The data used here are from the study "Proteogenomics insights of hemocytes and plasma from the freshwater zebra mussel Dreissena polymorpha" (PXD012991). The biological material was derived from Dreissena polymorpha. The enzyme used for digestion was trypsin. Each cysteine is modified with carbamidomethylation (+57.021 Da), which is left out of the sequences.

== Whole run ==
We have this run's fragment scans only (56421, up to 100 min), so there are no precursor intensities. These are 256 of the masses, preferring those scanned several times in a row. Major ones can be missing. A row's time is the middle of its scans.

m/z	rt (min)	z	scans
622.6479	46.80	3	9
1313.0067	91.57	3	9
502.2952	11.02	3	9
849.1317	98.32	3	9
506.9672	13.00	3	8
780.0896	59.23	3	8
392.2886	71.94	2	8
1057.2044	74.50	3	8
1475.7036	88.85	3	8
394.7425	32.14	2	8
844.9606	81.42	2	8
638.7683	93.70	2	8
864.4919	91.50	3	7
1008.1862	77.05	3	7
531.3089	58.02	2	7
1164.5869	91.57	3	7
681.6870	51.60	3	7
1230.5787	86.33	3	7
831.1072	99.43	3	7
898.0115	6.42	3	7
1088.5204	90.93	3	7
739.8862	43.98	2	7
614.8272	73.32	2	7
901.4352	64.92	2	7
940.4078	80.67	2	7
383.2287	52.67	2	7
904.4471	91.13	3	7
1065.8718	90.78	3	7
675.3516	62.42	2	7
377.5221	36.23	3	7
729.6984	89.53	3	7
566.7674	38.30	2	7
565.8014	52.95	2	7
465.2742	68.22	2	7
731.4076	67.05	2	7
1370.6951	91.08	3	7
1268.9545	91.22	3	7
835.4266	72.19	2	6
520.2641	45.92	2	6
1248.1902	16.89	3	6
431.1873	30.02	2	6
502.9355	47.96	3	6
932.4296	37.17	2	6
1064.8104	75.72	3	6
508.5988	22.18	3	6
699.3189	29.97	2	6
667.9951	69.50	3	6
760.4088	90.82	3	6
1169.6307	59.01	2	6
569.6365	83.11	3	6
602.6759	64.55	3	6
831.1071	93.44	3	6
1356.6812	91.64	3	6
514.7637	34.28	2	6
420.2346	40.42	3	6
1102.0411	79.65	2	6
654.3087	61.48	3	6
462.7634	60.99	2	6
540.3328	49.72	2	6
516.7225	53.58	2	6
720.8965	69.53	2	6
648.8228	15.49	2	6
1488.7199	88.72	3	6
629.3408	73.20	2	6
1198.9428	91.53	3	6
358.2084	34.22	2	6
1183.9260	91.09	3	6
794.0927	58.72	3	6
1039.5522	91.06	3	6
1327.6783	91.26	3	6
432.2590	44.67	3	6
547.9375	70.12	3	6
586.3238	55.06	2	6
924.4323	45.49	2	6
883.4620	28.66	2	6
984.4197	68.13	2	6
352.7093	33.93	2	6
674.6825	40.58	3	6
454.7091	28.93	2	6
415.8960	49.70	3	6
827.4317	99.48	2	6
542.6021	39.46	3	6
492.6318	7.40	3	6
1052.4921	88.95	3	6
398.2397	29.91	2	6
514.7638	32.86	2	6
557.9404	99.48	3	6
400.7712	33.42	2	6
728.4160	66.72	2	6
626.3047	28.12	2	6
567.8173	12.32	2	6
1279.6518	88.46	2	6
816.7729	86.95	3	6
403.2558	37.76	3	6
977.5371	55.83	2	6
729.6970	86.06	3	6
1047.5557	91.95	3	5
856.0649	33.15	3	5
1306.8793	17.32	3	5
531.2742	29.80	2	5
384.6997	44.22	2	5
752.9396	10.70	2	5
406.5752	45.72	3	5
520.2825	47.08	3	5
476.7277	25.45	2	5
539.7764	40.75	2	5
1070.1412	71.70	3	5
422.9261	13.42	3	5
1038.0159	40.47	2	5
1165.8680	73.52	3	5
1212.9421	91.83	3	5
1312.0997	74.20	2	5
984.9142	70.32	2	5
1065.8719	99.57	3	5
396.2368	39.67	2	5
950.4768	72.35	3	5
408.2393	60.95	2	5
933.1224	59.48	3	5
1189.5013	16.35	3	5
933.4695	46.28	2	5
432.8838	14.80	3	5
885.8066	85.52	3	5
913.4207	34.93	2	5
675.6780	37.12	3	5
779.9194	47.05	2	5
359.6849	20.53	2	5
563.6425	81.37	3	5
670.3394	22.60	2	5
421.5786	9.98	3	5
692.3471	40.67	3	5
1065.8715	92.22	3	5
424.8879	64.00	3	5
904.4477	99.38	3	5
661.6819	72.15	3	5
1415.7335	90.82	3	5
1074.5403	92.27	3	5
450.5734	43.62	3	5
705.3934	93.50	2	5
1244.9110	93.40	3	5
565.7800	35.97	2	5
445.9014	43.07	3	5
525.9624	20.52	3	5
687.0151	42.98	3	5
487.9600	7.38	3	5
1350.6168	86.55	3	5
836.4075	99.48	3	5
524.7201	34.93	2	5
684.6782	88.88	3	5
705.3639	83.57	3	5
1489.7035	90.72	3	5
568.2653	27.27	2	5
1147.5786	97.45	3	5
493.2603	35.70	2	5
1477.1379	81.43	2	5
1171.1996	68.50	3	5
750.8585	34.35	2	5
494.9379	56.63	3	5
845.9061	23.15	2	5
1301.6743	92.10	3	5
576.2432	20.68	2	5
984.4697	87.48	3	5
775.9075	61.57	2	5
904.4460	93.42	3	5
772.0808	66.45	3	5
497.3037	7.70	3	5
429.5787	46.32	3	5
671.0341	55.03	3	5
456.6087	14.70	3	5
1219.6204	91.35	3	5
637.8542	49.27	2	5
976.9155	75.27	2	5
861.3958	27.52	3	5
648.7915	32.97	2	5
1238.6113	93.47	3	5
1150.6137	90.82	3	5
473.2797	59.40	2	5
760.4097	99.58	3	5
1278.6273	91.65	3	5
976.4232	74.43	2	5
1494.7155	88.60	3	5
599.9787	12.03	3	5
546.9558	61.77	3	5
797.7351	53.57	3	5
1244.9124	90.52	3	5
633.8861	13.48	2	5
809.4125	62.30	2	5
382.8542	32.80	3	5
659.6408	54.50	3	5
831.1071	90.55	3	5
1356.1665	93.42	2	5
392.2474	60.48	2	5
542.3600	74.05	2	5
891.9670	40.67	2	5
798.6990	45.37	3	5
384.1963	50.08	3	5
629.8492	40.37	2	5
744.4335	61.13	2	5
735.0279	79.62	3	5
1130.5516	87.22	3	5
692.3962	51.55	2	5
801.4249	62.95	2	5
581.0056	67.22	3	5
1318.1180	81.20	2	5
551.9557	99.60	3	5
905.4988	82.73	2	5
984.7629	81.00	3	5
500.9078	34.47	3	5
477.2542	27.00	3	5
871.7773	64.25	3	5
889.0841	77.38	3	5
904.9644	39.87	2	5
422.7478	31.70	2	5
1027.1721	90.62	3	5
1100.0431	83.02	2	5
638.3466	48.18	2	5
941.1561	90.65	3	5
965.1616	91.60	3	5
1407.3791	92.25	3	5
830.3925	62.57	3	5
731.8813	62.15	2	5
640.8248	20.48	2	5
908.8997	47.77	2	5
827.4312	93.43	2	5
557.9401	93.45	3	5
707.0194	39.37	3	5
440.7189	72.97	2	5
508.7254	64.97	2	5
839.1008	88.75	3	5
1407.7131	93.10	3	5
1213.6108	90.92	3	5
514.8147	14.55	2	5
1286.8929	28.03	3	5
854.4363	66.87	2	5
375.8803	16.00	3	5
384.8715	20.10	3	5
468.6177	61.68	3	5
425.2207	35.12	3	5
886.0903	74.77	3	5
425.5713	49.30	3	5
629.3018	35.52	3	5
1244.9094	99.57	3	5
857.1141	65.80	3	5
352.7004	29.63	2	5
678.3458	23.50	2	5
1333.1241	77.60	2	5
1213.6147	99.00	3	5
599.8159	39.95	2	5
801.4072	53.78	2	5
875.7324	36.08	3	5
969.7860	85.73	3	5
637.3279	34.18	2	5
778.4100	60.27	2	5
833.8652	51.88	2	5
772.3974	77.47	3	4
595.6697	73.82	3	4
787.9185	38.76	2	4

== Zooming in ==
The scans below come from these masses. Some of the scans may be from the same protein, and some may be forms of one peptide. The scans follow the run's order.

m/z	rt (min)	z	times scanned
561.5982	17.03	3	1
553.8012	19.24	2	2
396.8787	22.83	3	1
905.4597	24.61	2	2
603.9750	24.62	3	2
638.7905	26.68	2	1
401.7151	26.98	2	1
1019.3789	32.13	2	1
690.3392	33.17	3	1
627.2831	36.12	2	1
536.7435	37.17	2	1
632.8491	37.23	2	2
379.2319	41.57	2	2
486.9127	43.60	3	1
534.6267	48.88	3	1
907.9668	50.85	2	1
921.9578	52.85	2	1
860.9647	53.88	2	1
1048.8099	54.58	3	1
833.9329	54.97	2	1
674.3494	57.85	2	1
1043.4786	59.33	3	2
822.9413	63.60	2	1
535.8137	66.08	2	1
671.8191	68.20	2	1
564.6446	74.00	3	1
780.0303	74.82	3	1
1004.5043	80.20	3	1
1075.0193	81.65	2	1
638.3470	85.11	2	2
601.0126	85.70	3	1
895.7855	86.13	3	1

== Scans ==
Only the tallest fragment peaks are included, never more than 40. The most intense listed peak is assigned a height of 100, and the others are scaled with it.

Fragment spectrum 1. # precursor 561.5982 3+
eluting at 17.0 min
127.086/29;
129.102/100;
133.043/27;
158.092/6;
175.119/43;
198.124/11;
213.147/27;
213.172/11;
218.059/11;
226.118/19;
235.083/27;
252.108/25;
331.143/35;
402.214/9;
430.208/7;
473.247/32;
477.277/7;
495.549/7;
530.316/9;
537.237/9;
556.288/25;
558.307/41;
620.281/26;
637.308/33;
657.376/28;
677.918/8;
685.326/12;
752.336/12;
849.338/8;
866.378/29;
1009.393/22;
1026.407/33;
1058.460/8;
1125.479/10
Matched peaks: {"y1": 175.12, "y4": 477.28, "y5": 637.31, "y6": 752.34, "y7": 866.38, "y8": 1026.41, "y9": 1125.48, "b5": 558.31, "b6": 657.38, "y1-17": 158.09, "y5-17": 620.28, "CGL internal": 331.14, "imm. C(cam)": 133.04}
Best hit: KCGLVVCNDCSSKR
How sure: 99%
From: Pleckstrin homology domain-containing family F member 2 (DPMN_015284, A0A9D4S3H6)

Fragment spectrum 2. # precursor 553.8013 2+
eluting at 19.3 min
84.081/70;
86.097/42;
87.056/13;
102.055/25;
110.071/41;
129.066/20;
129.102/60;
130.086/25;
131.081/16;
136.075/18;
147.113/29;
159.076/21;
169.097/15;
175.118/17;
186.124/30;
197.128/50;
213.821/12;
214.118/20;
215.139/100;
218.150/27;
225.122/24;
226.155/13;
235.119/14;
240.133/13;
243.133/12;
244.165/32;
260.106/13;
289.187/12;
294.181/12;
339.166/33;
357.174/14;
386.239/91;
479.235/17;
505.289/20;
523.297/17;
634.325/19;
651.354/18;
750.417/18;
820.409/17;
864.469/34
Matched peaks: {"y1": 147.11, "y2": 218.15, "y3": 289.19, "y4": 386.24, "y5": 523.30, "y6": 651.35, "y7": 750.42, "y8": 864.47, "b2": 243.13, "b3": 357.17, "y1-18": 129.10, "y1-17": 130.09, "y6-17": 634.33, "b2-18": 225.12, "b3-18": 339.17, "a1": 102.06, "a2": 215.14, "PA internal": 169.10, "NV-28 internal": 186.12, "NV internal": 214.12, "HP internal": 235.12, "PAA internal": 240.13, "NVQH internal": 479.24, "imm. K-17": 84.08, "imm. L/I": 86.10, "imm. N": 87.06, "imm. H": 110.07}
Best hit: EINVQHPAAK
How sure: 99%
From: T-complex protein 1 subunit gamma (DPMN_107594, A0A9D4K767)

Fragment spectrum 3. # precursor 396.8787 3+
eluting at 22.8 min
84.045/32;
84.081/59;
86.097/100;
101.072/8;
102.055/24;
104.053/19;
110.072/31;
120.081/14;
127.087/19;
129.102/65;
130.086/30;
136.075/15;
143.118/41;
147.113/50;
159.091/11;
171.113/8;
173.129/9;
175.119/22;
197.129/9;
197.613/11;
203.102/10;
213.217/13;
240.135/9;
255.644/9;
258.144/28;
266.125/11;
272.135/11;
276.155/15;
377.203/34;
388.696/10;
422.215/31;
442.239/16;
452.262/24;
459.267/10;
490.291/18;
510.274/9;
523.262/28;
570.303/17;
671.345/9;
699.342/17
Matched peaks: {"y1": 147.11, "y2": 276.16, "y3": 377.20, "y4": 490.29, "b2": 171.11, "b4": 442.24, "b5": 570.30, "b6": 699.34, "y1-18": 129.10, "y1-17": 130.09, "y2-18": 258.14, "a2": 143.12, "a6": 671.35, "RD internal": 272.14, "imm. E-18": 84.05, "imm. K-17": 84.08, "imm. L/I": 86.10, "imm. Q": 101.07, "imm. E": 102.06}
Best hit: GLRDQELTEK
How sure: 99%
From: MYG1 (DPMN_000785, A0A9D4RSG2)

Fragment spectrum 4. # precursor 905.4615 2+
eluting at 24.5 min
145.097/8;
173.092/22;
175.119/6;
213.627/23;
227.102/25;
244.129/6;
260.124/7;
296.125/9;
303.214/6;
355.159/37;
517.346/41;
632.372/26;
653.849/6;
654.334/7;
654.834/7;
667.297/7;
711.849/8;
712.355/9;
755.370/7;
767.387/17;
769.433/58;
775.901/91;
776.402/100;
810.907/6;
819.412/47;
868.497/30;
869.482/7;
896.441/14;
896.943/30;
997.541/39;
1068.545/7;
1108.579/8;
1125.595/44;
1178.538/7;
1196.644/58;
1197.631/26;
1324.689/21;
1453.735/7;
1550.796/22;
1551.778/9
Matched peaks: {"y2": 303.21, "y4": 517.35, "y5": 632.37, "y6": 769.43, "y7": 868.50, "y8": 997.54, "y9": 1125.60, "y10": 1196.64, "y11": 1324.69, "y12": 1453.74, "y13": 1550.80, "y13^2": 775.90, "y14^2": 819.41, "b2": 173.09, "b3": 260.12, "b11": 1178.54, "y9-17": 1108.58, "y11-18^2": 653.85, "y11-17^2": 654.33, "y13-17^2": 767.39, "y14-17^2": 810.91, "b7-18": 667.30, "a2": 145.10, "precursor-18^2": 896.44, "precursor-17^2": 896.94, "PE internal": 227.10, "PEQ internal": 355.16, "y11-17^2 iso1": 654.83, "y13^2 iso1": 776.40}
Best hit: TASPEQAQEVHDTLRK
How sure: 99%
From: Triosephosphate isomerase (DPMN_130330, A0A9D4H4Y6)

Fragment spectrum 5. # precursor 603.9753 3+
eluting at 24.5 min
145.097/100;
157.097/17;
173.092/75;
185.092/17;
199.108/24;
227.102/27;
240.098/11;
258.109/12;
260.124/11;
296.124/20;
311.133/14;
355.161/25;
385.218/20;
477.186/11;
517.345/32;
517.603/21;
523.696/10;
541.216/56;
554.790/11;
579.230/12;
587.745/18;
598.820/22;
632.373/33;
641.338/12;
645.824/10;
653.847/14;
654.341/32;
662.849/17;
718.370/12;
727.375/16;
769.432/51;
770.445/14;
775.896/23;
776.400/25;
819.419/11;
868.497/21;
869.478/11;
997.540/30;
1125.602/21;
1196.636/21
The same neutral mass as scan 4, in a different charge state and at about the same time. The peaks in common include scan 4's y5, y6, y7, y8, y9, y10, y13^2 and y14^2.
Matched peaks: {"y4": 517.35, "y5": 632.37, "y6": 769.43, "y6^2": 385.22, "y7": 868.50, "y8": 997.54, "y9": 1125.60, "y10": 1196.64, "y10^2": 598.82, "y11^2": 662.85, "y12^2": 727.38, "y13^2": 775.90, "y13^3": 517.60, "y14^2": 819.42, "b2": 173.09, "b3": 260.12, "y9-17^2": 554.79, "y11-18^2": 653.85, "y11-17^2": 654.34, "y12-18^2": 718.37, "a2": 145.10, "SP-28 internal": 157.10, "SP internal": 185.09, "PE-28 internal": 199.11, "PE internal": 227.10, "EQ-18 internal": 240.10, "EQ internal": 258.11, "PEQ internal": 355.16, "y13^2 iso1": 776.40}
Best hit: TASPEQAQEVHDTLRK
How sure: 99%
From: Triosephosphate isomerase (DPMN_130330, A0A9D4H4Y6)

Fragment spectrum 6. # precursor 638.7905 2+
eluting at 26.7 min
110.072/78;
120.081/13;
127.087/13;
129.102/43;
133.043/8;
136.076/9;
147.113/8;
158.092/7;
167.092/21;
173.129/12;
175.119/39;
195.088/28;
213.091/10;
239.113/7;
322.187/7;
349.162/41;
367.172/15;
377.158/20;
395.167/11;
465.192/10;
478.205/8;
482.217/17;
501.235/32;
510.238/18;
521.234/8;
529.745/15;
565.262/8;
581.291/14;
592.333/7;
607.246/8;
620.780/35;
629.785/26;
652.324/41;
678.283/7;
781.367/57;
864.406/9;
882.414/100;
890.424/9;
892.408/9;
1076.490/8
Matched peaks: {"y1": 175.12, "y2": 322.19, "y3": 482.22, "y4": 581.29, "y5": 652.32, "y6": 781.37, "y7": 882.41, "y8^2": 510.24, "y9": 1076.49, "b4": 395.17, "b9^2": 478.21, "y1-17": 158.09, "y3-17": 465.19, "y7-18": 864.41, "y8-18^2": 501.24, "y9-18^2": 529.75, "y10-18^2": 565.26, "b4-18": 377.16, "b6-18": 607.25, "b7-18": 678.28, "a4": 367.17, "precursor-18^2": 629.79, "GH-28 internal": 167.09, "GH internal": 195.09, "HT internal": 239.11, "imm. H": 110.07, "imm. F": 120.08, "imm. C(cam)": 133.04}
Best hit: EAGHTEAVCFR
How sure: 99%
From: Triosephosphate isomerase (DPMN_130330, A0A9D4H4Y6)

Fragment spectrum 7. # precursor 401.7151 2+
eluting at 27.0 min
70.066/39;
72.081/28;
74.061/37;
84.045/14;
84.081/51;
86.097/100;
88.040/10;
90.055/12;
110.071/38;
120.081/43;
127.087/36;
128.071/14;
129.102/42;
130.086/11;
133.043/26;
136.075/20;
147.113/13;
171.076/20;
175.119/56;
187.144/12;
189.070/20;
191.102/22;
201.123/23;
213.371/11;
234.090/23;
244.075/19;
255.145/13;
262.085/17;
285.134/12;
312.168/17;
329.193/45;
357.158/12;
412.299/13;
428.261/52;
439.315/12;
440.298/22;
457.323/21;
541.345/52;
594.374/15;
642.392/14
Matched peaks: {"y1": 175.12, "y3": 329.19, "y4": 428.26, "y5": 541.35, "y6": 642.39, "b2": 262.09, "y2-17": 255.15, "y3-17": 312.17, "b2-18": 244.08, "b3-18": 357.16, "a1": 133.04, "a2": 234.09, "imm. P": 70.07, "imm. V": 72.08, "imm. T": 74.06, "imm. L/I": 86.10}
Best hit: CTLVGPR
How sure: 99%
From: Uncharacterized protein (DPMN_082620, A0A9D3YBA2)

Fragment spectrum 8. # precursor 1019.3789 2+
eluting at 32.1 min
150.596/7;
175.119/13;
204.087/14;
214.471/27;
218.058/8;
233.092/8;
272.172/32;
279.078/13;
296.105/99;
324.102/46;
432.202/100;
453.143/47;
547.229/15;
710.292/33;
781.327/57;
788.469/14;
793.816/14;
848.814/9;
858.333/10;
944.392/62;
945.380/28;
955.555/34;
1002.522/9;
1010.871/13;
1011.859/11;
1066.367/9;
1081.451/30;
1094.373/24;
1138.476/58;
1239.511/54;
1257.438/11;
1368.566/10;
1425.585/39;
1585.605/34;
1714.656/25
Matched peaks: {"y1": 175.12, "y2": 272.17, "y3": 432.20, "y4": 547.23, "y5": 710.29, "y6": 781.33, "y7": 944.39, "y8": 1081.45, "y9": 1138.48, "y10": 1239.51, "y11": 1368.57, "y12": 1425.59, "y13": 1585.61, "y14": 1714.66, "b2": 324.10, "b3": 453.14, "b9": 1094.37, "b10": 1257.44, "a2": 296.11, "a9": 1066.37, "precursor-17^2": 1010.87, "CG internal": 218.06}
Best hit: CYECGETGHYAYDCPR
How sure: 99%
From: Uncharacterized protein (DPMN_012858, A0A9D4N7S5)

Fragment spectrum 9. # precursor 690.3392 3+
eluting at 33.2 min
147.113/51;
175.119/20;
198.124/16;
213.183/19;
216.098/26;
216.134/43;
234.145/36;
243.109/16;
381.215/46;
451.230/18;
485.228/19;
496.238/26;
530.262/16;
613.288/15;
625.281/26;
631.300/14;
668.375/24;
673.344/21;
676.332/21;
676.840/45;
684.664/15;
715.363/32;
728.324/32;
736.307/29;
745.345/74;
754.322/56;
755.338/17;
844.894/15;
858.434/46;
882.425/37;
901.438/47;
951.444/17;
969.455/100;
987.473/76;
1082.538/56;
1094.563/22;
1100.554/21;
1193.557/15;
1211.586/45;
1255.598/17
Matched peaks: {"y1": 147.11, "y2": 234.15, "y3": 381.22, "y4": 496.24, "y5": 625.28, "y6": 754.32, "y7": 882.43, "y8": 969.46, "y8^2": 485.23, "y9": 1082.54, "y10": 1211.59, "b5": 530.26, "b6": 631.30, "b7": 745.35, "b8": 858.43, "b9": 987.47, "b10": 1100.55, "b15^2": 844.89, "y2-18": 216.13, "y6-18": 736.31, "y8-18": 951.44, "y10-18": 1193.56, "b6-18": 613.29, "b7-17": 728.32, "precursor-17^3": 684.66, "SQ internal": 216.10}
Best hit: KGESQTNIEISKEEDFSK
How sure: 99%
From: T-complex protein 1 subunit gamma (DPMN_107594, A0A9D4K767)

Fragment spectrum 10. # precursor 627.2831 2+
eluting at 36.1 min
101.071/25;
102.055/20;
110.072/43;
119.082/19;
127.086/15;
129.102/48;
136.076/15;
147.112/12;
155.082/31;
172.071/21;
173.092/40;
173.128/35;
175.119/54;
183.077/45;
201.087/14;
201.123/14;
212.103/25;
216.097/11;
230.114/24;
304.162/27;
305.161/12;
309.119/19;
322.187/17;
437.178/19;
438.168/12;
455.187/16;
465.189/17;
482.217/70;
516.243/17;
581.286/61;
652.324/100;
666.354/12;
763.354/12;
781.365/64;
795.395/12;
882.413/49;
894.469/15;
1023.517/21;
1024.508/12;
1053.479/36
Matched peaks: {"y1": 175.12, "y2": 322.19, "y3": 482.22, "y4": 581.29, "y5": 652.32, "y6": 781.37, "y7": 882.41, "y9": 1053.48, "b2": 201.09, "y2-17": 305.16, "y3-17": 465.19, "y6-18": 763.35, "b2-18": 183.08, "b5-18": 455.19, "a1": 102.06, "a2": 173.09, "a3": 230.11, "GN internal": 172.07, "NT internal": 216.10}
Best hit: EAGNTEAVCFR
How sure: 99%
From: a variant or close relative of Triosephosphate isomerase (DPMN_130330, A0A9D4H4Y6)

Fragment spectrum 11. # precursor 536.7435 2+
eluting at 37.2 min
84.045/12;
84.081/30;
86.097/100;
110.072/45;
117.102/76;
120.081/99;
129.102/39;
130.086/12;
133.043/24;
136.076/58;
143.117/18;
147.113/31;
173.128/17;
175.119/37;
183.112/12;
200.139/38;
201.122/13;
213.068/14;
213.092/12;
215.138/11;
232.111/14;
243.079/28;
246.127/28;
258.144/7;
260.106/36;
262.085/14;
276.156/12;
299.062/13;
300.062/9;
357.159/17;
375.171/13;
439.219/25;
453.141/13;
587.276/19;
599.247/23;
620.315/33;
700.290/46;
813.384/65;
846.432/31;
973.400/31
Matched peaks: {"y1": 147.11, "y2": 276.16, "y3": 439.22, "y4": 599.25, "y5": 700.29, "y6": 813.38, "y7": 973.40, "b2": 260.11, "y1-18": 129.10, "y1-17": 130.09, "y2-18": 258.14, "a2": 232.11, "CLT-18 internal": 357.16, "CLT internal": 375.17, "CYE internal": 453.14, "imm. E-18": 84.05, "imm. K-17": 84.08, "imm. L/I": 86.10, "imm. C(cam)": 133.04, "imm. Y": 136.08}
Best hit: VCLTCYEK
How sure: 99%
From: Pleckstrin homology domain-containing family F member 2 (DPMN_015284, A0A9D4S3H6)

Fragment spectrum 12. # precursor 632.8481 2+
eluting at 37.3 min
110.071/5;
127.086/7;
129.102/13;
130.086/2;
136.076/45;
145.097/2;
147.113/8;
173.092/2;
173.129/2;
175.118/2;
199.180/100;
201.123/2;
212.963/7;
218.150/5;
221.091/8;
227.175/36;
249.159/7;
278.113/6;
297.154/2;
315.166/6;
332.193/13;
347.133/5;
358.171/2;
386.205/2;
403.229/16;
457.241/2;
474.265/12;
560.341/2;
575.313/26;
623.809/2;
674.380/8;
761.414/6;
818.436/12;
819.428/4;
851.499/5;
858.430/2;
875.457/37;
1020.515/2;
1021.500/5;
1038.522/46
Matched peaks: {"y1": 147.11, "y2": 218.15, "y3": 332.19, "y4": 403.23, "y5": 474.27, "y6": 575.31, "y7": 674.38, "y8": 761.41, "y9": 818.44, "y10": 875.46, "y11": 1038.52, "b2": 227.18, "y1-18": 129.10, "y1-17": 130.09, "y2-17": 201.12, "y3-17": 315.17, "y4-17": 386.21, "y5-17": 457.24, "y10-17": 858.43, "y11-18": 1020.52, "y11-17": 1021.50, "a2": 199.18, "TA-28 internal": 145.10, "TA internal": 173.09, "YG internal": 221.09, "YGG internal": 278.11, "TAAN internal": 358.17, "imm. Y": 136.08}
Best hit: IIYGGSVTAANAK
How sure: 99%
From: Triosephosphate isomerase (DPMN_130330, A0A9D4H4Y6)

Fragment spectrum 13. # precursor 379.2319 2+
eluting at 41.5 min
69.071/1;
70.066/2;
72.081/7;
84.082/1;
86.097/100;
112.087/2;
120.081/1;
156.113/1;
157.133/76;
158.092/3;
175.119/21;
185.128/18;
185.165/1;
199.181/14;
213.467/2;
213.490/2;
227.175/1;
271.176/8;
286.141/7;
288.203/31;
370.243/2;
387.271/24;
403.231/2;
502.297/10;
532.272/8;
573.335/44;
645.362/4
Matched peaks: {"y1": 175.12, "y2": 288.20, "y3": 387.27, "y4": 502.30, "y5": 573.34, "b2": 185.13, "y1-17": 158.09, "y2-17": 271.18, "y3-17": 370.24, "a2": 157.13, "ADV internal": 286.14, "imm. V": 72.08, "imm. L/I": 86.10, "imm. R-17": 112.09}
Best hit: AIADVIR
How sure: 90%
From: T-complex protein 1 subunit gamma (DPMN_107594, A0A9D4K767)

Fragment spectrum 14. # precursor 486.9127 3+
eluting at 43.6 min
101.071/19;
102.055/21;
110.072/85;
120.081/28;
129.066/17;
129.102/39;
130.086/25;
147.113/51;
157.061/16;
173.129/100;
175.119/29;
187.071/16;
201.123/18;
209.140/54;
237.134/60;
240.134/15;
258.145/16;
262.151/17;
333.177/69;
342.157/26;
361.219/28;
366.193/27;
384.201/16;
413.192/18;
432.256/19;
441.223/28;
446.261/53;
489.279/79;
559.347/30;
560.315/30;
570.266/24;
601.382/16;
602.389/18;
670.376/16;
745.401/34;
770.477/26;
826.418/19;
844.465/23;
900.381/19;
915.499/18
Matched peaks: {"y1": 147.11, "y3": 333.18, "y4": 446.26, "y5": 559.35, "b2": 237.13, "b3": 384.20, "b4": 441.22, "b5": 570.27, "b8": 900.38, "y1-18": 129.10, "y1-17": 130.09, "y2-18": 258.15, "y6-17": 670.38, "b3-18": 366.19, "a2": 209.14, "GE internal": 187.07, "imm. Q": 101.07, "imm. E": 102.06, "imm. H": 110.07, "imm. F": 120.08}
Best hit: HVFGESDQLIGEK
How sure: 99%
From: Triosephosphate isomerase (DPMN_130330, A0A9D4H4Y6)

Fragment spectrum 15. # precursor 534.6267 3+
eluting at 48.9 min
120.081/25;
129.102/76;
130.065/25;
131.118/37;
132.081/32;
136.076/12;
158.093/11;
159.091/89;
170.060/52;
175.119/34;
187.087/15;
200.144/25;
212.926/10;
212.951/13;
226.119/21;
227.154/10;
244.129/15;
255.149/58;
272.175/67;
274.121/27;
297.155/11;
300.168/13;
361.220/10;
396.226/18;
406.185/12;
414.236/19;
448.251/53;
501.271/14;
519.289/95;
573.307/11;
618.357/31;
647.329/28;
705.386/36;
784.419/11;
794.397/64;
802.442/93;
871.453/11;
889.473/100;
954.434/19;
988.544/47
Matched peaks: {"y1": 175.12, "y3": 361.22, "y4": 448.25, "y5": 519.29, "y6": 618.36, "y7": 705.39, "y8": 802.44, "y9": 889.47, "y10": 988.54, "b2": 300.17, "y1-17": 158.09, "a2": 272.18, "DK internal": 244.13, "ADKV internal": 414.24, "imm. W": 159.09}
Best hit: WLADKVSPSVASSVR
How sure: 99%
From: Triosephosphate isomerase (DPMN_130330, A0A9D4H4Y6)

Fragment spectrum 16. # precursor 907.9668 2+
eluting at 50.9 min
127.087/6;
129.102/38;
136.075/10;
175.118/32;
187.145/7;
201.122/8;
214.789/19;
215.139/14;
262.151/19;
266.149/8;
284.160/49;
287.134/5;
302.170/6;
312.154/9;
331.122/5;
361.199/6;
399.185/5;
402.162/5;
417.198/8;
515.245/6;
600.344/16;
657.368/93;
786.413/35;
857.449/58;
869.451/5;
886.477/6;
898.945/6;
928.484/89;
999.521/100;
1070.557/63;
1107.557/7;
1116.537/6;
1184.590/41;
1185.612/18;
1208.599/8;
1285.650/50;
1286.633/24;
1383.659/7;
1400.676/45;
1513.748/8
Matched peaks: {"y1": 175.12, "y2": 262.15, "y5": 600.34, "y6": 657.37, "y7": 786.41, "y8": 857.45, "y9": 928.48, "y10": 999.52, "y11": 1070.56, "y12": 1184.59, "y13": 1285.65, "y14": 1400.68, "y15": 1513.75, "b2": 201.12, "b3": 302.17, "y14-17": 1383.66, "b3-18": 284.16, "precursor-18^2": 898.95, "TL-28 internal": 187.15, "TL internal": 215.14, "TNA internal": 287.13, "DTN internal": 331.12, "DTNA internal": 402.16, "STLD internal": 417.20}
Best hit: LSTLDTNAAAAEGPQLSR
How sure: 99%
From: Casein kinase substrate phosphoprotein PP28 domain-containing protein (DPMN_035496, A0A9D4RKM8)

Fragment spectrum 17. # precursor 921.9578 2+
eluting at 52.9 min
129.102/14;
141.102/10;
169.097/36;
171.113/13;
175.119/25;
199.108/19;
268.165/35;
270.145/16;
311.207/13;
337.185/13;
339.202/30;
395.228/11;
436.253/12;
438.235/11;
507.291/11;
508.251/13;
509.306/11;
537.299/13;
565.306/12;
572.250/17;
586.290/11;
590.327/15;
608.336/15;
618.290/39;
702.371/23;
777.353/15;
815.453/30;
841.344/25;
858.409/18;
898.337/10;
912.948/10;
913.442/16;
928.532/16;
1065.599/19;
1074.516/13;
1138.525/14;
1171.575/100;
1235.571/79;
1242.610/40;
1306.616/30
Matched peaks: {"y1": 175.12, "y4": 572.25, "y7": 841.34, "y10": 1138.53, "y11": 1235.57, "y11^2": 618.29, "y12": 1306.62, "b2": 199.11, "b3": 270.15, "b5": 438.24, "b6": 537.30, "b7": 608.34, "y4-64": 508.25, "y7-64": 777.35, "y10-64": 1074.52, "y11-64": 1171.58, "y11-64^2": 586.29, "y12-64": 1242.61, "b7-18": 590.33, "a2": 171.11, "a6": 509.31, "precursor-18^2": 912.95, "precursor-17^2": 913.44, "PA-28 internal": 141.10, "PA internal": 169.10, "PAV internal": 268.17, "PAPA internal": 337.19, "APAV internal": 339.20, "PPTV internal": 395.23, "PAPAV internal": 436.25, "PAPAVA internal": 507.29}
Best hit: TPAPAVAPPTVPGDYM(ox)SR
How sure: 99%
From: t-SNARE coiled-coil homology domain-containing protein (DPMN_079587, A0A9D3YU16)

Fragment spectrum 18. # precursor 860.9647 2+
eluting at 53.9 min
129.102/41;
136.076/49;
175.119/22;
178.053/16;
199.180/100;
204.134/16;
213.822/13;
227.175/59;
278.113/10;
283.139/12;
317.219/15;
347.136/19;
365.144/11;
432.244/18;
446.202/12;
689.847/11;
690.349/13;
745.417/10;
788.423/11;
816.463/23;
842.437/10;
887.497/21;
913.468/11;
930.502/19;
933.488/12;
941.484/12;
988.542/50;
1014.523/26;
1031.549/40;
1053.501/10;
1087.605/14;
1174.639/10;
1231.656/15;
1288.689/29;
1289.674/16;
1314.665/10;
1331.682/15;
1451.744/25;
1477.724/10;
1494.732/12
Matched peaks: no ion series assigned
Best hit: no confident match

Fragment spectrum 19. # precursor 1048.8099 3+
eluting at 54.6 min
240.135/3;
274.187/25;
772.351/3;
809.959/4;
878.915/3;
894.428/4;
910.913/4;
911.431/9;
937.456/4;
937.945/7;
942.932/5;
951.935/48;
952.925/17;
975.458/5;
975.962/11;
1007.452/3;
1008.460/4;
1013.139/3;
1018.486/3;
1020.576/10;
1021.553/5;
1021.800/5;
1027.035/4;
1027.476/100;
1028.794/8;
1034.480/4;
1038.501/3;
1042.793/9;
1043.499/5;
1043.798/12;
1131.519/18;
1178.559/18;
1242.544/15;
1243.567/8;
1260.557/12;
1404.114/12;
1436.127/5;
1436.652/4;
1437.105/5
Matched peaks: {"y2": 274.19, "y8": 937.46, "y9": 1038.50, "y16^2": 942.93, "y17^2": 1007.45, "b11": 1131.52, "b12": 1260.56, "b16^2": 894.43, "b17^2": 951.94, "b26^2": 1436.13, "y11-64": 1178.56, "y17-64^2": 975.46, "precursor-64^3": 1027.48, "y17-64^2 iso1": 975.96}
Best hit: ACGGTVVNRTDELREEDM(ox)GTGCGLFEVR
How sure: 90%
From: T-complex protein 1 subunit gamma (DPMN_107594, A0A9D4K767)

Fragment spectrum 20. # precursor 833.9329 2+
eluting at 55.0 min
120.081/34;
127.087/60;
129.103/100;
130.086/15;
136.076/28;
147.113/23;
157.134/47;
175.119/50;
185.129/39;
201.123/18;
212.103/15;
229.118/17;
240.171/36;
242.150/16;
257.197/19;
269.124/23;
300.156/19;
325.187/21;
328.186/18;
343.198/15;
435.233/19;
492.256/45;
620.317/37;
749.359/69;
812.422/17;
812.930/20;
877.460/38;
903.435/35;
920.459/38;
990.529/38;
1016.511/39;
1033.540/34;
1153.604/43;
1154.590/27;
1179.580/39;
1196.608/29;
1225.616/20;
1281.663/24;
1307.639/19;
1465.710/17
Matched peaks: {"y1": 175.12, "y3": 435.23, "y4": 492.26, "y5": 620.32, "y6": 749.36, "y7": 920.46, "y8": 1033.54, "y9": 1196.61, "b2": 185.13, "b3": 242.15, "b4": 343.20, "y7-17": 903.44, "y8-17": 1016.51, "y9-17": 1179.58, "y10-17": 1307.64, "y12-17": 1465.71, "b4-18": 325.19, "a2": 157.13, "imm. Y": 136.08}
Best hit: ALGTQYLK(carb)EQGPYR
How sure: 90%
From: t-SNARE coiled-coil homology domain-containing protein (DPMN_079587, A0A9D3YU16)

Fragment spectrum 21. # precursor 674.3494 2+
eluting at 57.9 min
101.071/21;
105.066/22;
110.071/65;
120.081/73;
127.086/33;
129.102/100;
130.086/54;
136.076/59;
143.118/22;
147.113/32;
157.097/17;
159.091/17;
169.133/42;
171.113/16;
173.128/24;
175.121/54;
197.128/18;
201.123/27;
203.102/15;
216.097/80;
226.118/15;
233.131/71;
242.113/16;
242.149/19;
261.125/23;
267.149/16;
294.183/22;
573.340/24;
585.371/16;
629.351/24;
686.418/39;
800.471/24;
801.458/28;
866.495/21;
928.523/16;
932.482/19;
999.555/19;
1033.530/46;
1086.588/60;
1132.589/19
Matched peaks: {"y1": 175.12, "y5": 585.37, "y6": 686.42, "y7": 801.46, "y8": 932.48, "y9": 1033.53, "y10": 1132.59, "b2": 216.10, "imm. Q": 101.07}
Best hit: SQVTMDTPLSIR
How sure: 99%
From: G-protein coupled receptors family 1 profile domain-containing protein (DPMN_185318, A0A9D4DLZ0)

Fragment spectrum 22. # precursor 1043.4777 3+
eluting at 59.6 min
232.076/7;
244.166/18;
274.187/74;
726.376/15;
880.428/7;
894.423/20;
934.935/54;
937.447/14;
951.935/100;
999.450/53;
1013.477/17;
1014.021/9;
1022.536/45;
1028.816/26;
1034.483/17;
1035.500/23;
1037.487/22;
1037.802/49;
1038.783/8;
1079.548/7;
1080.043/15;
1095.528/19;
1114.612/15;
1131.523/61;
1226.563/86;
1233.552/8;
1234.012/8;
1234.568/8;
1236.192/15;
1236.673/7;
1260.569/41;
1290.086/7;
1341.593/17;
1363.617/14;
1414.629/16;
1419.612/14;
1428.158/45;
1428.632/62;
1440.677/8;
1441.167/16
Against scan 19, the neutral mass is about 16.00 Da lighter. The peaks in common include that scan's b11, b12, b16^2, b17^2, y2 and y8. Shifted by that mass, divided by the ion's charge: that scan's y16^2 to 934.94, y17^2 to 999.45.
Matched peaks: {"y2": 274.19, "y7": 880.43, "y8": 937.45, "y10": 1095.53, "y11": 1226.56, "y12": 1341.59, "y16^2": 934.94, "y17^2": 999.45, "b2": 232.08, "b11": 1131.52, "b12": 1260.57, "b16^2": 894.42, "b17^2": 951.94, "b25^2": 1363.62, "y21-18^2": 1233.55, "y26-17^2": 1440.68, "b26-17^2": 1419.61, "precursor-18^3": 1037.49, "precursor-17^3": 1037.80, "y26-17^2 iso1": 1441.17}
Best hit: ACGGTVVNRTDELREEDMGTGCGLFEVR
How sure: 90%
From: T-complex protein 1 subunit gamma (DPMN_107594, A0A9D4K767)

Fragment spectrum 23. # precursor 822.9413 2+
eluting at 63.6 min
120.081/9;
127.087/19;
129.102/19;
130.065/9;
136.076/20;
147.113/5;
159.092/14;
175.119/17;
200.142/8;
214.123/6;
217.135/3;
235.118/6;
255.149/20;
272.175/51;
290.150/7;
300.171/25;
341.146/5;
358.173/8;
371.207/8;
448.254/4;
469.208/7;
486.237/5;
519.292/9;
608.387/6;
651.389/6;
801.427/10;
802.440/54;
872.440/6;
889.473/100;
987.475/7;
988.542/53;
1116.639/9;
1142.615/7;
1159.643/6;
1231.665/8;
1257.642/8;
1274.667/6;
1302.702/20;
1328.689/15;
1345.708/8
Relative to scan 15, this peptide measures about 43.01 Da heavier. The peaks in common include scan 15's b2, y1, y4, y5, y8, y9 and y10.
Matched peaks: {"y1": 175.12, "y4": 448.25, "y5": 519.29, "y8": 802.44, "y9": 889.47, "y10": 988.54, "y11": 1159.64, "y12": 1274.67, "y13": 1345.71, "b2": 300.17, "b3": 371.21, "b4": 486.24, "y9-17": 872.44, "y11-17": 1142.62, "y12-17": 1257.64, "y13-17": 1328.69, "a2": 272.18, "ADK(carb) internal": 358.17, "imm. W": 159.09}
Best hit: WLADK(carb)VSPSVASSVR
How sure: 90%
From: Triosephosphate isomerase (DPMN_130330, A0A9D4H4Y6)

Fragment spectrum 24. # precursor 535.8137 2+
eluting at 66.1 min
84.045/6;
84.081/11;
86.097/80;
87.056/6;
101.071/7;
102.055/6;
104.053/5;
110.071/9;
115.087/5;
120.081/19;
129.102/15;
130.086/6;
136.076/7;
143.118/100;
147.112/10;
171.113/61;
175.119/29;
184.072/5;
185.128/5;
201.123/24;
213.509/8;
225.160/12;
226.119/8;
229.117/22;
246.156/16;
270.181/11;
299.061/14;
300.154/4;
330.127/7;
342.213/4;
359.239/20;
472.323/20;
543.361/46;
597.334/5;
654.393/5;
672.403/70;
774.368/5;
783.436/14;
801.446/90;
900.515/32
Matched peaks: {"y1": 175.12, "y2": 246.16, "y3": 359.24, "y4": 472.32, "y5": 543.36, "y6": 672.40, "y7": 801.45, "y8": 900.52, "b2": 171.11, "b3": 270.18, "y3-17": 342.21, "y6-18": 654.39, "y7-18": 783.44, "a2": 143.12, "AL internal": 185.13, "VE-28 internal": 201.12, "VE internal": 229.12, "EEA internal": 330.13, "imm. E-18": 84.05, "imm. L/I": 86.10, "imm. E": 102.06}
Best hit: GLVEEALLAR
How sure: 99%
From: MYG1 (DPMN_000785, A0A9D4RSG2)

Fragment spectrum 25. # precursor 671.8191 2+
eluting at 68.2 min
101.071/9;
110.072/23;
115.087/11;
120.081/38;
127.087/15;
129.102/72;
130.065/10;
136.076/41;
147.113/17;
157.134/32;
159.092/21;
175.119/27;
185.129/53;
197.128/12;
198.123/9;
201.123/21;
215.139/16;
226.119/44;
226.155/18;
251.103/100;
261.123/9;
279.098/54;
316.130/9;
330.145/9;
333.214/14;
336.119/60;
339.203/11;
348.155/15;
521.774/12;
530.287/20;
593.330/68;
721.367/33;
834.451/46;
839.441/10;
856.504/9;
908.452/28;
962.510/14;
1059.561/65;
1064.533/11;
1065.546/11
Matched peaks: {"y1": 147.11, "y3": 333.21, "y5": 593.33, "y7": 908.45, "y9": 1064.53, "b2": 279.10, "b3": 336.12, "y1-18": 129.10, "a2": 251.10, "PYS-18 internal": 330.15, "PYS internal": 348.16, "imm. Y": 136.08, "imm. W": 159.09}
Best hit: DYGVWEPYSVK
How sure: 99%
From: T-complex protein 1 subunit gamma (DPMN_107594, A0A9D4K767)
Likely co-fragmented peptide: ALVPQLSTMNIR, 2+, precursor 671.88. Ions: y1 175.12, b2 185.13, y6 721.37, y7 834.45, y8 962.51, y9 1059.56

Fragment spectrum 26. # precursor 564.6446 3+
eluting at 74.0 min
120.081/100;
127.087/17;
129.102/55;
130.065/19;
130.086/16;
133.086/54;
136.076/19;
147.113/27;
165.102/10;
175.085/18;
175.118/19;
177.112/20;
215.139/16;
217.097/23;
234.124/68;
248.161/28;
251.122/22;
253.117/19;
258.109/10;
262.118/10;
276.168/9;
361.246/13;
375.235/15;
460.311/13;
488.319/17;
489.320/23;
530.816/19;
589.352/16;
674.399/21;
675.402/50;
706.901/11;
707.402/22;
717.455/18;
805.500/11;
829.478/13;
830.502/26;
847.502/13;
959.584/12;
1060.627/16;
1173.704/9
Matched peaks: {"y1": 147.11, "y2": 248.16, "y3": 361.25, "y4": 460.31, "y5": 589.35, "y6": 717.46, "y8": 959.58, "y9": 1060.63, "y9^2": 530.82, "y10": 1173.70, "b2": 262.12, "y1-18": 129.10, "y1-17": 130.09, "y12-18^2": 706.90, "y12-17^2": 707.40, "a2": 234.12, "LT internal": 215.14, "QE internal": 258.11, "imm. F": 120.08}
Best hit: NFQELTELKEVLTK
How sure: 99%
From: V-type proton ATPase subunit a (DPMN_026949, A0A9D4RD15)

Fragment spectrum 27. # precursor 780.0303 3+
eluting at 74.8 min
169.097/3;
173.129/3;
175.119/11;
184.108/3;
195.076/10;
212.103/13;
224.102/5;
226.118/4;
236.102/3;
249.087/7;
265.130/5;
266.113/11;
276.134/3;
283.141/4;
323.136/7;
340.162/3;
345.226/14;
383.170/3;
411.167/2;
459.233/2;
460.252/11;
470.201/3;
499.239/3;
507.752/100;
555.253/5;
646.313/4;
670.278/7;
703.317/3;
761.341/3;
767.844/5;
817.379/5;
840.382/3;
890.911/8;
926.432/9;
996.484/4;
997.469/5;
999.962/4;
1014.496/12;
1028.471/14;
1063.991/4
Matched peaks: {"y1": 175.12, "y3": 345.23, "y4": 460.25, "y6": 646.31, "y7": 761.34, "y9": 1014.50, "y9^2": 507.75, "y12^2": 703.32, "y13^2": 767.84, "y14^2": 817.38, "y15^2": 890.91, "y16^2": 926.43, "y17^2": 999.96, "y18^2": 1028.47, "y19^2": 1063.99, "b2": 212.10, "b3": 283.14, "b4": 340.16, "y9-18": 996.48, "y9-17": 997.47, "y9-17^2": 499.24, "b2-17": 195.08, "b3-18": 265.13, "b3-17": 266.11, "b4-17": 323.14, "b5-17": 470.20, "a2": 184.11, "PA internal": 169.10, "PAG internal": 226.12, "AGF internal": 276.13, "PRDAD internal": 555.25, "PRDADD internal": 670.28}
Best hit: NPAGFAFVEFEDPRDADDAVR
How sure: 99%
From: Uncharacterized protein (DPMN_012858, A0A9D4N7S5)

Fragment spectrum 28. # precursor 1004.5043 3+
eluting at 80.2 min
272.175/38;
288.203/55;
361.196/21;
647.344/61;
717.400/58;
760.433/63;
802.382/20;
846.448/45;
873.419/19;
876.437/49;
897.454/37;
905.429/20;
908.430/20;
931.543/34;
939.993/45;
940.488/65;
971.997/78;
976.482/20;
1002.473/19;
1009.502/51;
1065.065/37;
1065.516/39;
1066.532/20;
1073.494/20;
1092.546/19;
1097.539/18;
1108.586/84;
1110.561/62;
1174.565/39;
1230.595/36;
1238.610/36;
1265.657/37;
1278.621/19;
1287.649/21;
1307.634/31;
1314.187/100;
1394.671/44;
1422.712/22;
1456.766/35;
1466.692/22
Matched peaks: {"y7": 717.40, "y8": 846.45, "y9": 1009.50, "y10": 1110.56, "y11": 1238.61, "y14": 1466.69, "y10-18": 1092.55, "b21-18^2": 1073.49}
Best hit: SGIPGCIFVHASGFIGGNQTYEGVLAMAR as its M+2 isotope
How sure: 60%
From: MYG1 (DPMN_000785, A0A9D4RSG2), if the peptide is right

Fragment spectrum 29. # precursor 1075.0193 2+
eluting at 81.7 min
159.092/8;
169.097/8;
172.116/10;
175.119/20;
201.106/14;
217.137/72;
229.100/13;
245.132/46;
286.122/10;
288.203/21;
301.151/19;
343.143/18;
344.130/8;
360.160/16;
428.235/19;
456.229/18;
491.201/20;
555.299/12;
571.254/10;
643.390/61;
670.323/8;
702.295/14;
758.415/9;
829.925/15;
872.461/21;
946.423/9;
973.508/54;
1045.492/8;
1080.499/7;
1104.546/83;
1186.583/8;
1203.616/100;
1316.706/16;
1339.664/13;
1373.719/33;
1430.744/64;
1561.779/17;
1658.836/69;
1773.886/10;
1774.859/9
Matched peaks: {"y1": 175.12, "y2": 288.20, "y6": 643.39, "y7": 758.42, "y8": 872.46, "y9": 973.51, "y10": 1104.55, "y11": 1203.62, "y12": 1316.71, "y13": 1373.72, "y14": 1430.74, "y15": 1561.78, "y16": 1658.84, "y16^2": 829.93, "y17": 1773.89, "b2": 245.13, "b4": 491.20, "b9": 946.42, "b10": 1045.49, "y11-17": 1186.58, "a2": 217.14, "PM-28 internal": 201.11, "PM internal": 229.10, "PMG internal": 286.12, "PMGG internal": 343.14, "MDP internal": 344.13, "LMD internal": 360.16, "PMGGI internal": 456.23, "PMGGIV internal": 555.30}
Best hit: MLMDPMGGIVMTNDGNAILR
How sure: 99%
From: T-complex protein 1 subunit gamma (DPMN_107594, A0A9D4K767)

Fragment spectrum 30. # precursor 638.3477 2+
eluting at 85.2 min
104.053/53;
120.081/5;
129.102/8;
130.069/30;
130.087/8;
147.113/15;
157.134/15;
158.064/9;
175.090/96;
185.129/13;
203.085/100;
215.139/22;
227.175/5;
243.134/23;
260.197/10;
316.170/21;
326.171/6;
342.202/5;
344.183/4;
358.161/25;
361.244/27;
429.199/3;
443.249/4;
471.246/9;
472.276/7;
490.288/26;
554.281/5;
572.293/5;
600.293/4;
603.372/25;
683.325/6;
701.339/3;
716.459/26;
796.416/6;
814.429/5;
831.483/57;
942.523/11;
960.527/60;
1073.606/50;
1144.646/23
Matched peaks: {"y1": 147.11, "y2": 260.20, "y3": 361.24, "y4": 490.29, "y5": 603.37, "y6": 716.46, "y7": 831.48, "y8": 960.53, "y9": 1073.61, "y10": 1144.65, "b2": 203.09, "b3": 316.17, "y1-18": 129.10, "y1-17": 130.09, "y4-18": 472.28, "y8-18": 942.52, "a2": 175.09, "AL-28 internal": 157.13, "AL internal": 185.13, "TL internal": 215.14, "LL internal": 227.18, "LE internal": 243.13, "LET-18 internal": 326.17, "DLL internal": 342.20, "LET internal": 344.18, "LED internal": 358.16, "ALED internal": 429.20, "LEDL internal": 471.25, "imm. M": 104.05}
Best hit: MALEDLLETLK
How sure: 99%
From: T-complex protein 1 subunit gamma (DPMN_107594, A0A9D4K767)

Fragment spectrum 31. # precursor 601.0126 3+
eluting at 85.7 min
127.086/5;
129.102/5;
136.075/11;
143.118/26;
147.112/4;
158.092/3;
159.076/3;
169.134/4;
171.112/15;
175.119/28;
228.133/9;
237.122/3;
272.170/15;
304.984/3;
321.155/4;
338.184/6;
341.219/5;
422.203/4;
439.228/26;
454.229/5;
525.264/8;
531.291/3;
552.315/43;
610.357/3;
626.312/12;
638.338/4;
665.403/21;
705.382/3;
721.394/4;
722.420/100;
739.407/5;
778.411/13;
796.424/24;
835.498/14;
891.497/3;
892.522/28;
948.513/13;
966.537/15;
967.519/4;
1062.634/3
Matched peaks: {"y1": 175.12, "y2": 338.18, "y3": 439.23, "y4": 552.32, "y5": 665.40, "y6": 722.42, "y7": 835.50, "y8": 892.52, "y10": 1062.63, "b7": 626.31, "b8": 739.41, "b9": 796.42, "b11": 966.54, "y1-17": 158.09, "y2-17": 321.16, "y3-17": 422.20, "y6-17": 705.38, "b8-18": 721.39, "b9-18": 778.41, "b10-18": 891.50, "b11-18": 948.51, "a2": 171.11, "a3": 228.13, "IGLG internal": 341.22, "PGIGE internal": 454.23, "PGIGEA internal": 525.26, "imm. Y": 136.08}
Best hit: TPGIGEAIGLGIGIITYR
How sure: 99%
From: NADH dehydrogenase [ubiquinone] 1 subunit C2 (DPMN_106998, A0A9D4QKF8)

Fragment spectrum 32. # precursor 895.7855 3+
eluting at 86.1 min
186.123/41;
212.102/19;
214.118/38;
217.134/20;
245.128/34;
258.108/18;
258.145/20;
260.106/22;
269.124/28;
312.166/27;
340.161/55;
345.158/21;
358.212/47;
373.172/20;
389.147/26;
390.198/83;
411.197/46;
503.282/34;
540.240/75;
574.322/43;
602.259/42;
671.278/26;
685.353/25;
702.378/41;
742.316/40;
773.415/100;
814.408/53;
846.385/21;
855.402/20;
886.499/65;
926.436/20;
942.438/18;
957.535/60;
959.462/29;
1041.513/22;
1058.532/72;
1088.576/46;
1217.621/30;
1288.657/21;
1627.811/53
Matched peaks: {"y3": 390.20, "y4": 503.28, "y5": 574.32, "y6": 702.38, "y7": 773.42, "y8": 886.50, "y9": 957.54, "y10": 1088.58, "y11": 1217.62, "y12": 1288.66, "y17": 1627.81, "y17^2": 814.41, "b2": 214.12, "b3": 345.16, "b5": 602.26, "b7": 846.39, "b8": 959.46, "b9": 1058.53, "y2-18": 258.15, "y3-17": 373.17, "y6-17": 685.35, "b8-17": 942.44, "b9-17": 1041.51, "a2": 186.12, "PGG internal": 212.10, "PF-28 internal": 217.13, "PF internal": 245.13, "QE internal": 258.11, "MQ internal": 260.11, "PGGG internal": 269.12, "PGGGA internal": 340.16, "PFL internal": 358.21, "MQE internal": 389.15, "PGGGAA internal": 411.20}
Best hit: NVMQEPFLVPGGGAAEMALAQALNEK
How sure: 99%
From: T-complex protein 1 subunit gamma (DPMN_107594, A0A9D4K767)

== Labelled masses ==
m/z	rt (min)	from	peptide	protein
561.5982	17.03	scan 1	KCGLVVCNDCSSKR	Pleckstrin homology domain-containing family F member 2 (A0A9D4S3H6)
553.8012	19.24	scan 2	EINVQHPAAK	T-complex protein 1 subunit gamma (A0A9D4K767)
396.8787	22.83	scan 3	GLRDQELTEK	MYG1 (A0A9D4RSG2)
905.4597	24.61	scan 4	TASPEQAQEVHDTLRK	Triosephosphate isomerase (A0A9D4H4Y6)
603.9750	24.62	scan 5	TASPEQAQEVHDTLRK	Triosephosphate isomerase (A0A9D4H4Y6)
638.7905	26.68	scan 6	EAGHTEAVCFR	Triosephosphate isomerase (A0A9D4H4Y6)
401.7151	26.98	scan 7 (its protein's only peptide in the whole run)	CTLVGPR	Uncharacterized protein (A0A9D3YBA2) (rests on one peptide)
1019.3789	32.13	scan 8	CYECGETGHYAYDCPR	Uncharacterized protein (A0A9D4N7S5)
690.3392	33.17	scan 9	KGESQTNIEISKEEDFSK	T-complex protein 1 subunit gamma (A0A9D4K767)
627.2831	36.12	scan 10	EAGNTEAVCFR	a variant or close relative of Triosephosphate isomerase (A0A9D4H4Y6)
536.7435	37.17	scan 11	VCLTCYEK	Pleckstrin homology domain-containing family F member 2 (A0A9D4S3H6)
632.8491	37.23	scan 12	IIYGGSVTAANAK	Triosephosphate isomerase (A0A9D4H4Y6)
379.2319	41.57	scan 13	AIADVIR	T-complex protein 1 subunit gamma (A0A9D4K767)
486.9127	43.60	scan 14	HVFGESDQLIGEK	Triosephosphate isomerase (A0A9D4H4Y6)
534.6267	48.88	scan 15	WLADKVSPSVASSVR	Triosephosphate isomerase (A0A9D4H4Y6)
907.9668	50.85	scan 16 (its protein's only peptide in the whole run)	LSTLDTNAAAAEGPQLSR	Casein kinase substrate phosphoprotein PP28 domain-containing protein (A0A9D4RKM8) (rests on one peptide)
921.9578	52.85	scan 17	TPAPAVAPPTVPGDYM(ox)SR	t-SNARE coiled-coil homology domain-containing protein (A0A9D3YU16)
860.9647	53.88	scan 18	unknown	-
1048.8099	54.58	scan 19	ACGGTVVNRTDELREEDM(ox)GTGCGLFEVR	T-complex protein 1 subunit gamma (A0A9D4K767)
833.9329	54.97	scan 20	ALGTQYLK(carb)EQGPYR	t-SNARE coiled-coil homology domain-containing protein (A0A9D3YU16)
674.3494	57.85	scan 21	SQVTMDTPLSIR	G-protein coupled receptors family 1 profile domain-containing protein (A0A9D4DLZ0)
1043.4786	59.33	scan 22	ACGGTVVNRTDELREEDMGTGCGLFEVR	T-complex protein 1 subunit gamma (A0A9D4K767)
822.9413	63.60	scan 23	WLADK(carb)VSPSVASSVR	Triosephosphate isomerase (A0A9D4H4Y6)
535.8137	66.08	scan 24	GLVEEALLAR	MYG1 (A0A9D4RSG2)
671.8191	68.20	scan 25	DYGVWEPYSVK	T-complex protein 1 subunit gamma (A0A9D4K767)
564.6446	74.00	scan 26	NFQELTELKEVLTK	V-type proton ATPase subunit a (A0A9D4RD15)
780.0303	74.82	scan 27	NPAGFAFVEFEDPRDADDAVR	Uncharacterized protein (A0A9D4N7S5)
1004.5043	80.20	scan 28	SGIPGCIFVHASGFIGGNQTYEGVLAMAR as its M+2 isotope (uncertain)	MYG1 (A0A9D4RSG2), if the peptide is right
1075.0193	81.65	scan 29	MLMDPMGGIVMTNDGNAILR	T-complex protein 1 subunit gamma (A0A9D4K767)
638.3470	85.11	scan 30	MALEDLLETLK	T-complex protein 1 subunit gamma (A0A9D4K767)
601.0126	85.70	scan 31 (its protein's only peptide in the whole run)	TPGIGEAIGLGIGIITYR	NADH dehydrogenase [ubiquinone] 1 subunit C2 (A0A9D4QKF8) (rests on one peptide)
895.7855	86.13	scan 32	NVMQEPFLVPGGGAAEMALAQALNEK	T-complex protein 1 subunit gamma (A0A9D4K767)

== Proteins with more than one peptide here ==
- Scans 1 and 11: 2 peptides of Pleckstrin homology domain-containing family F member 2 (DPMN_015284, A0A9D4S3H6). These scans cover residues 134-147 and 160-167 of its 183 residues.
- Scans 2, 9, 13, 19, 22, 25, 29, 30 and 32: 8 peptides of T-complex protein 1 subunit gamma (DPMN_107594, A0A9D4K767). These scans cover residues 31-37, 48-77, 127-137, 249-266, 326-353, 400-425 and 492-502 of its 554 residues.
- Scans 3 and 24: 2 peptides of MYG1 (DPMN_000785, A0A9D4RSG2). These scans cover residues 24-33 and 105-114 of its 154 residues. Scan 28 may belong here too.
- Scans 4, 5, 6, 10, 12, 14, 15 and 23: 6 peptides of Triosephosphate isomerase (DPMN_130330, A0A9D4H4Y6) or of its close relatives.
- Scans 8 and 27: 2 peptides of Uncharacterized protein (DPMN_012858, A0A9D4N7S5). These scans cover residues 43-63 and 112-127 of its 199 residues.
- Scans 17 and 20: 2 peptides of t-SNARE coiled-coil homology domain-containing protein (DPMN_079587, A0A9D3YU16). These scans cover residues 217-248 of its 357 residues.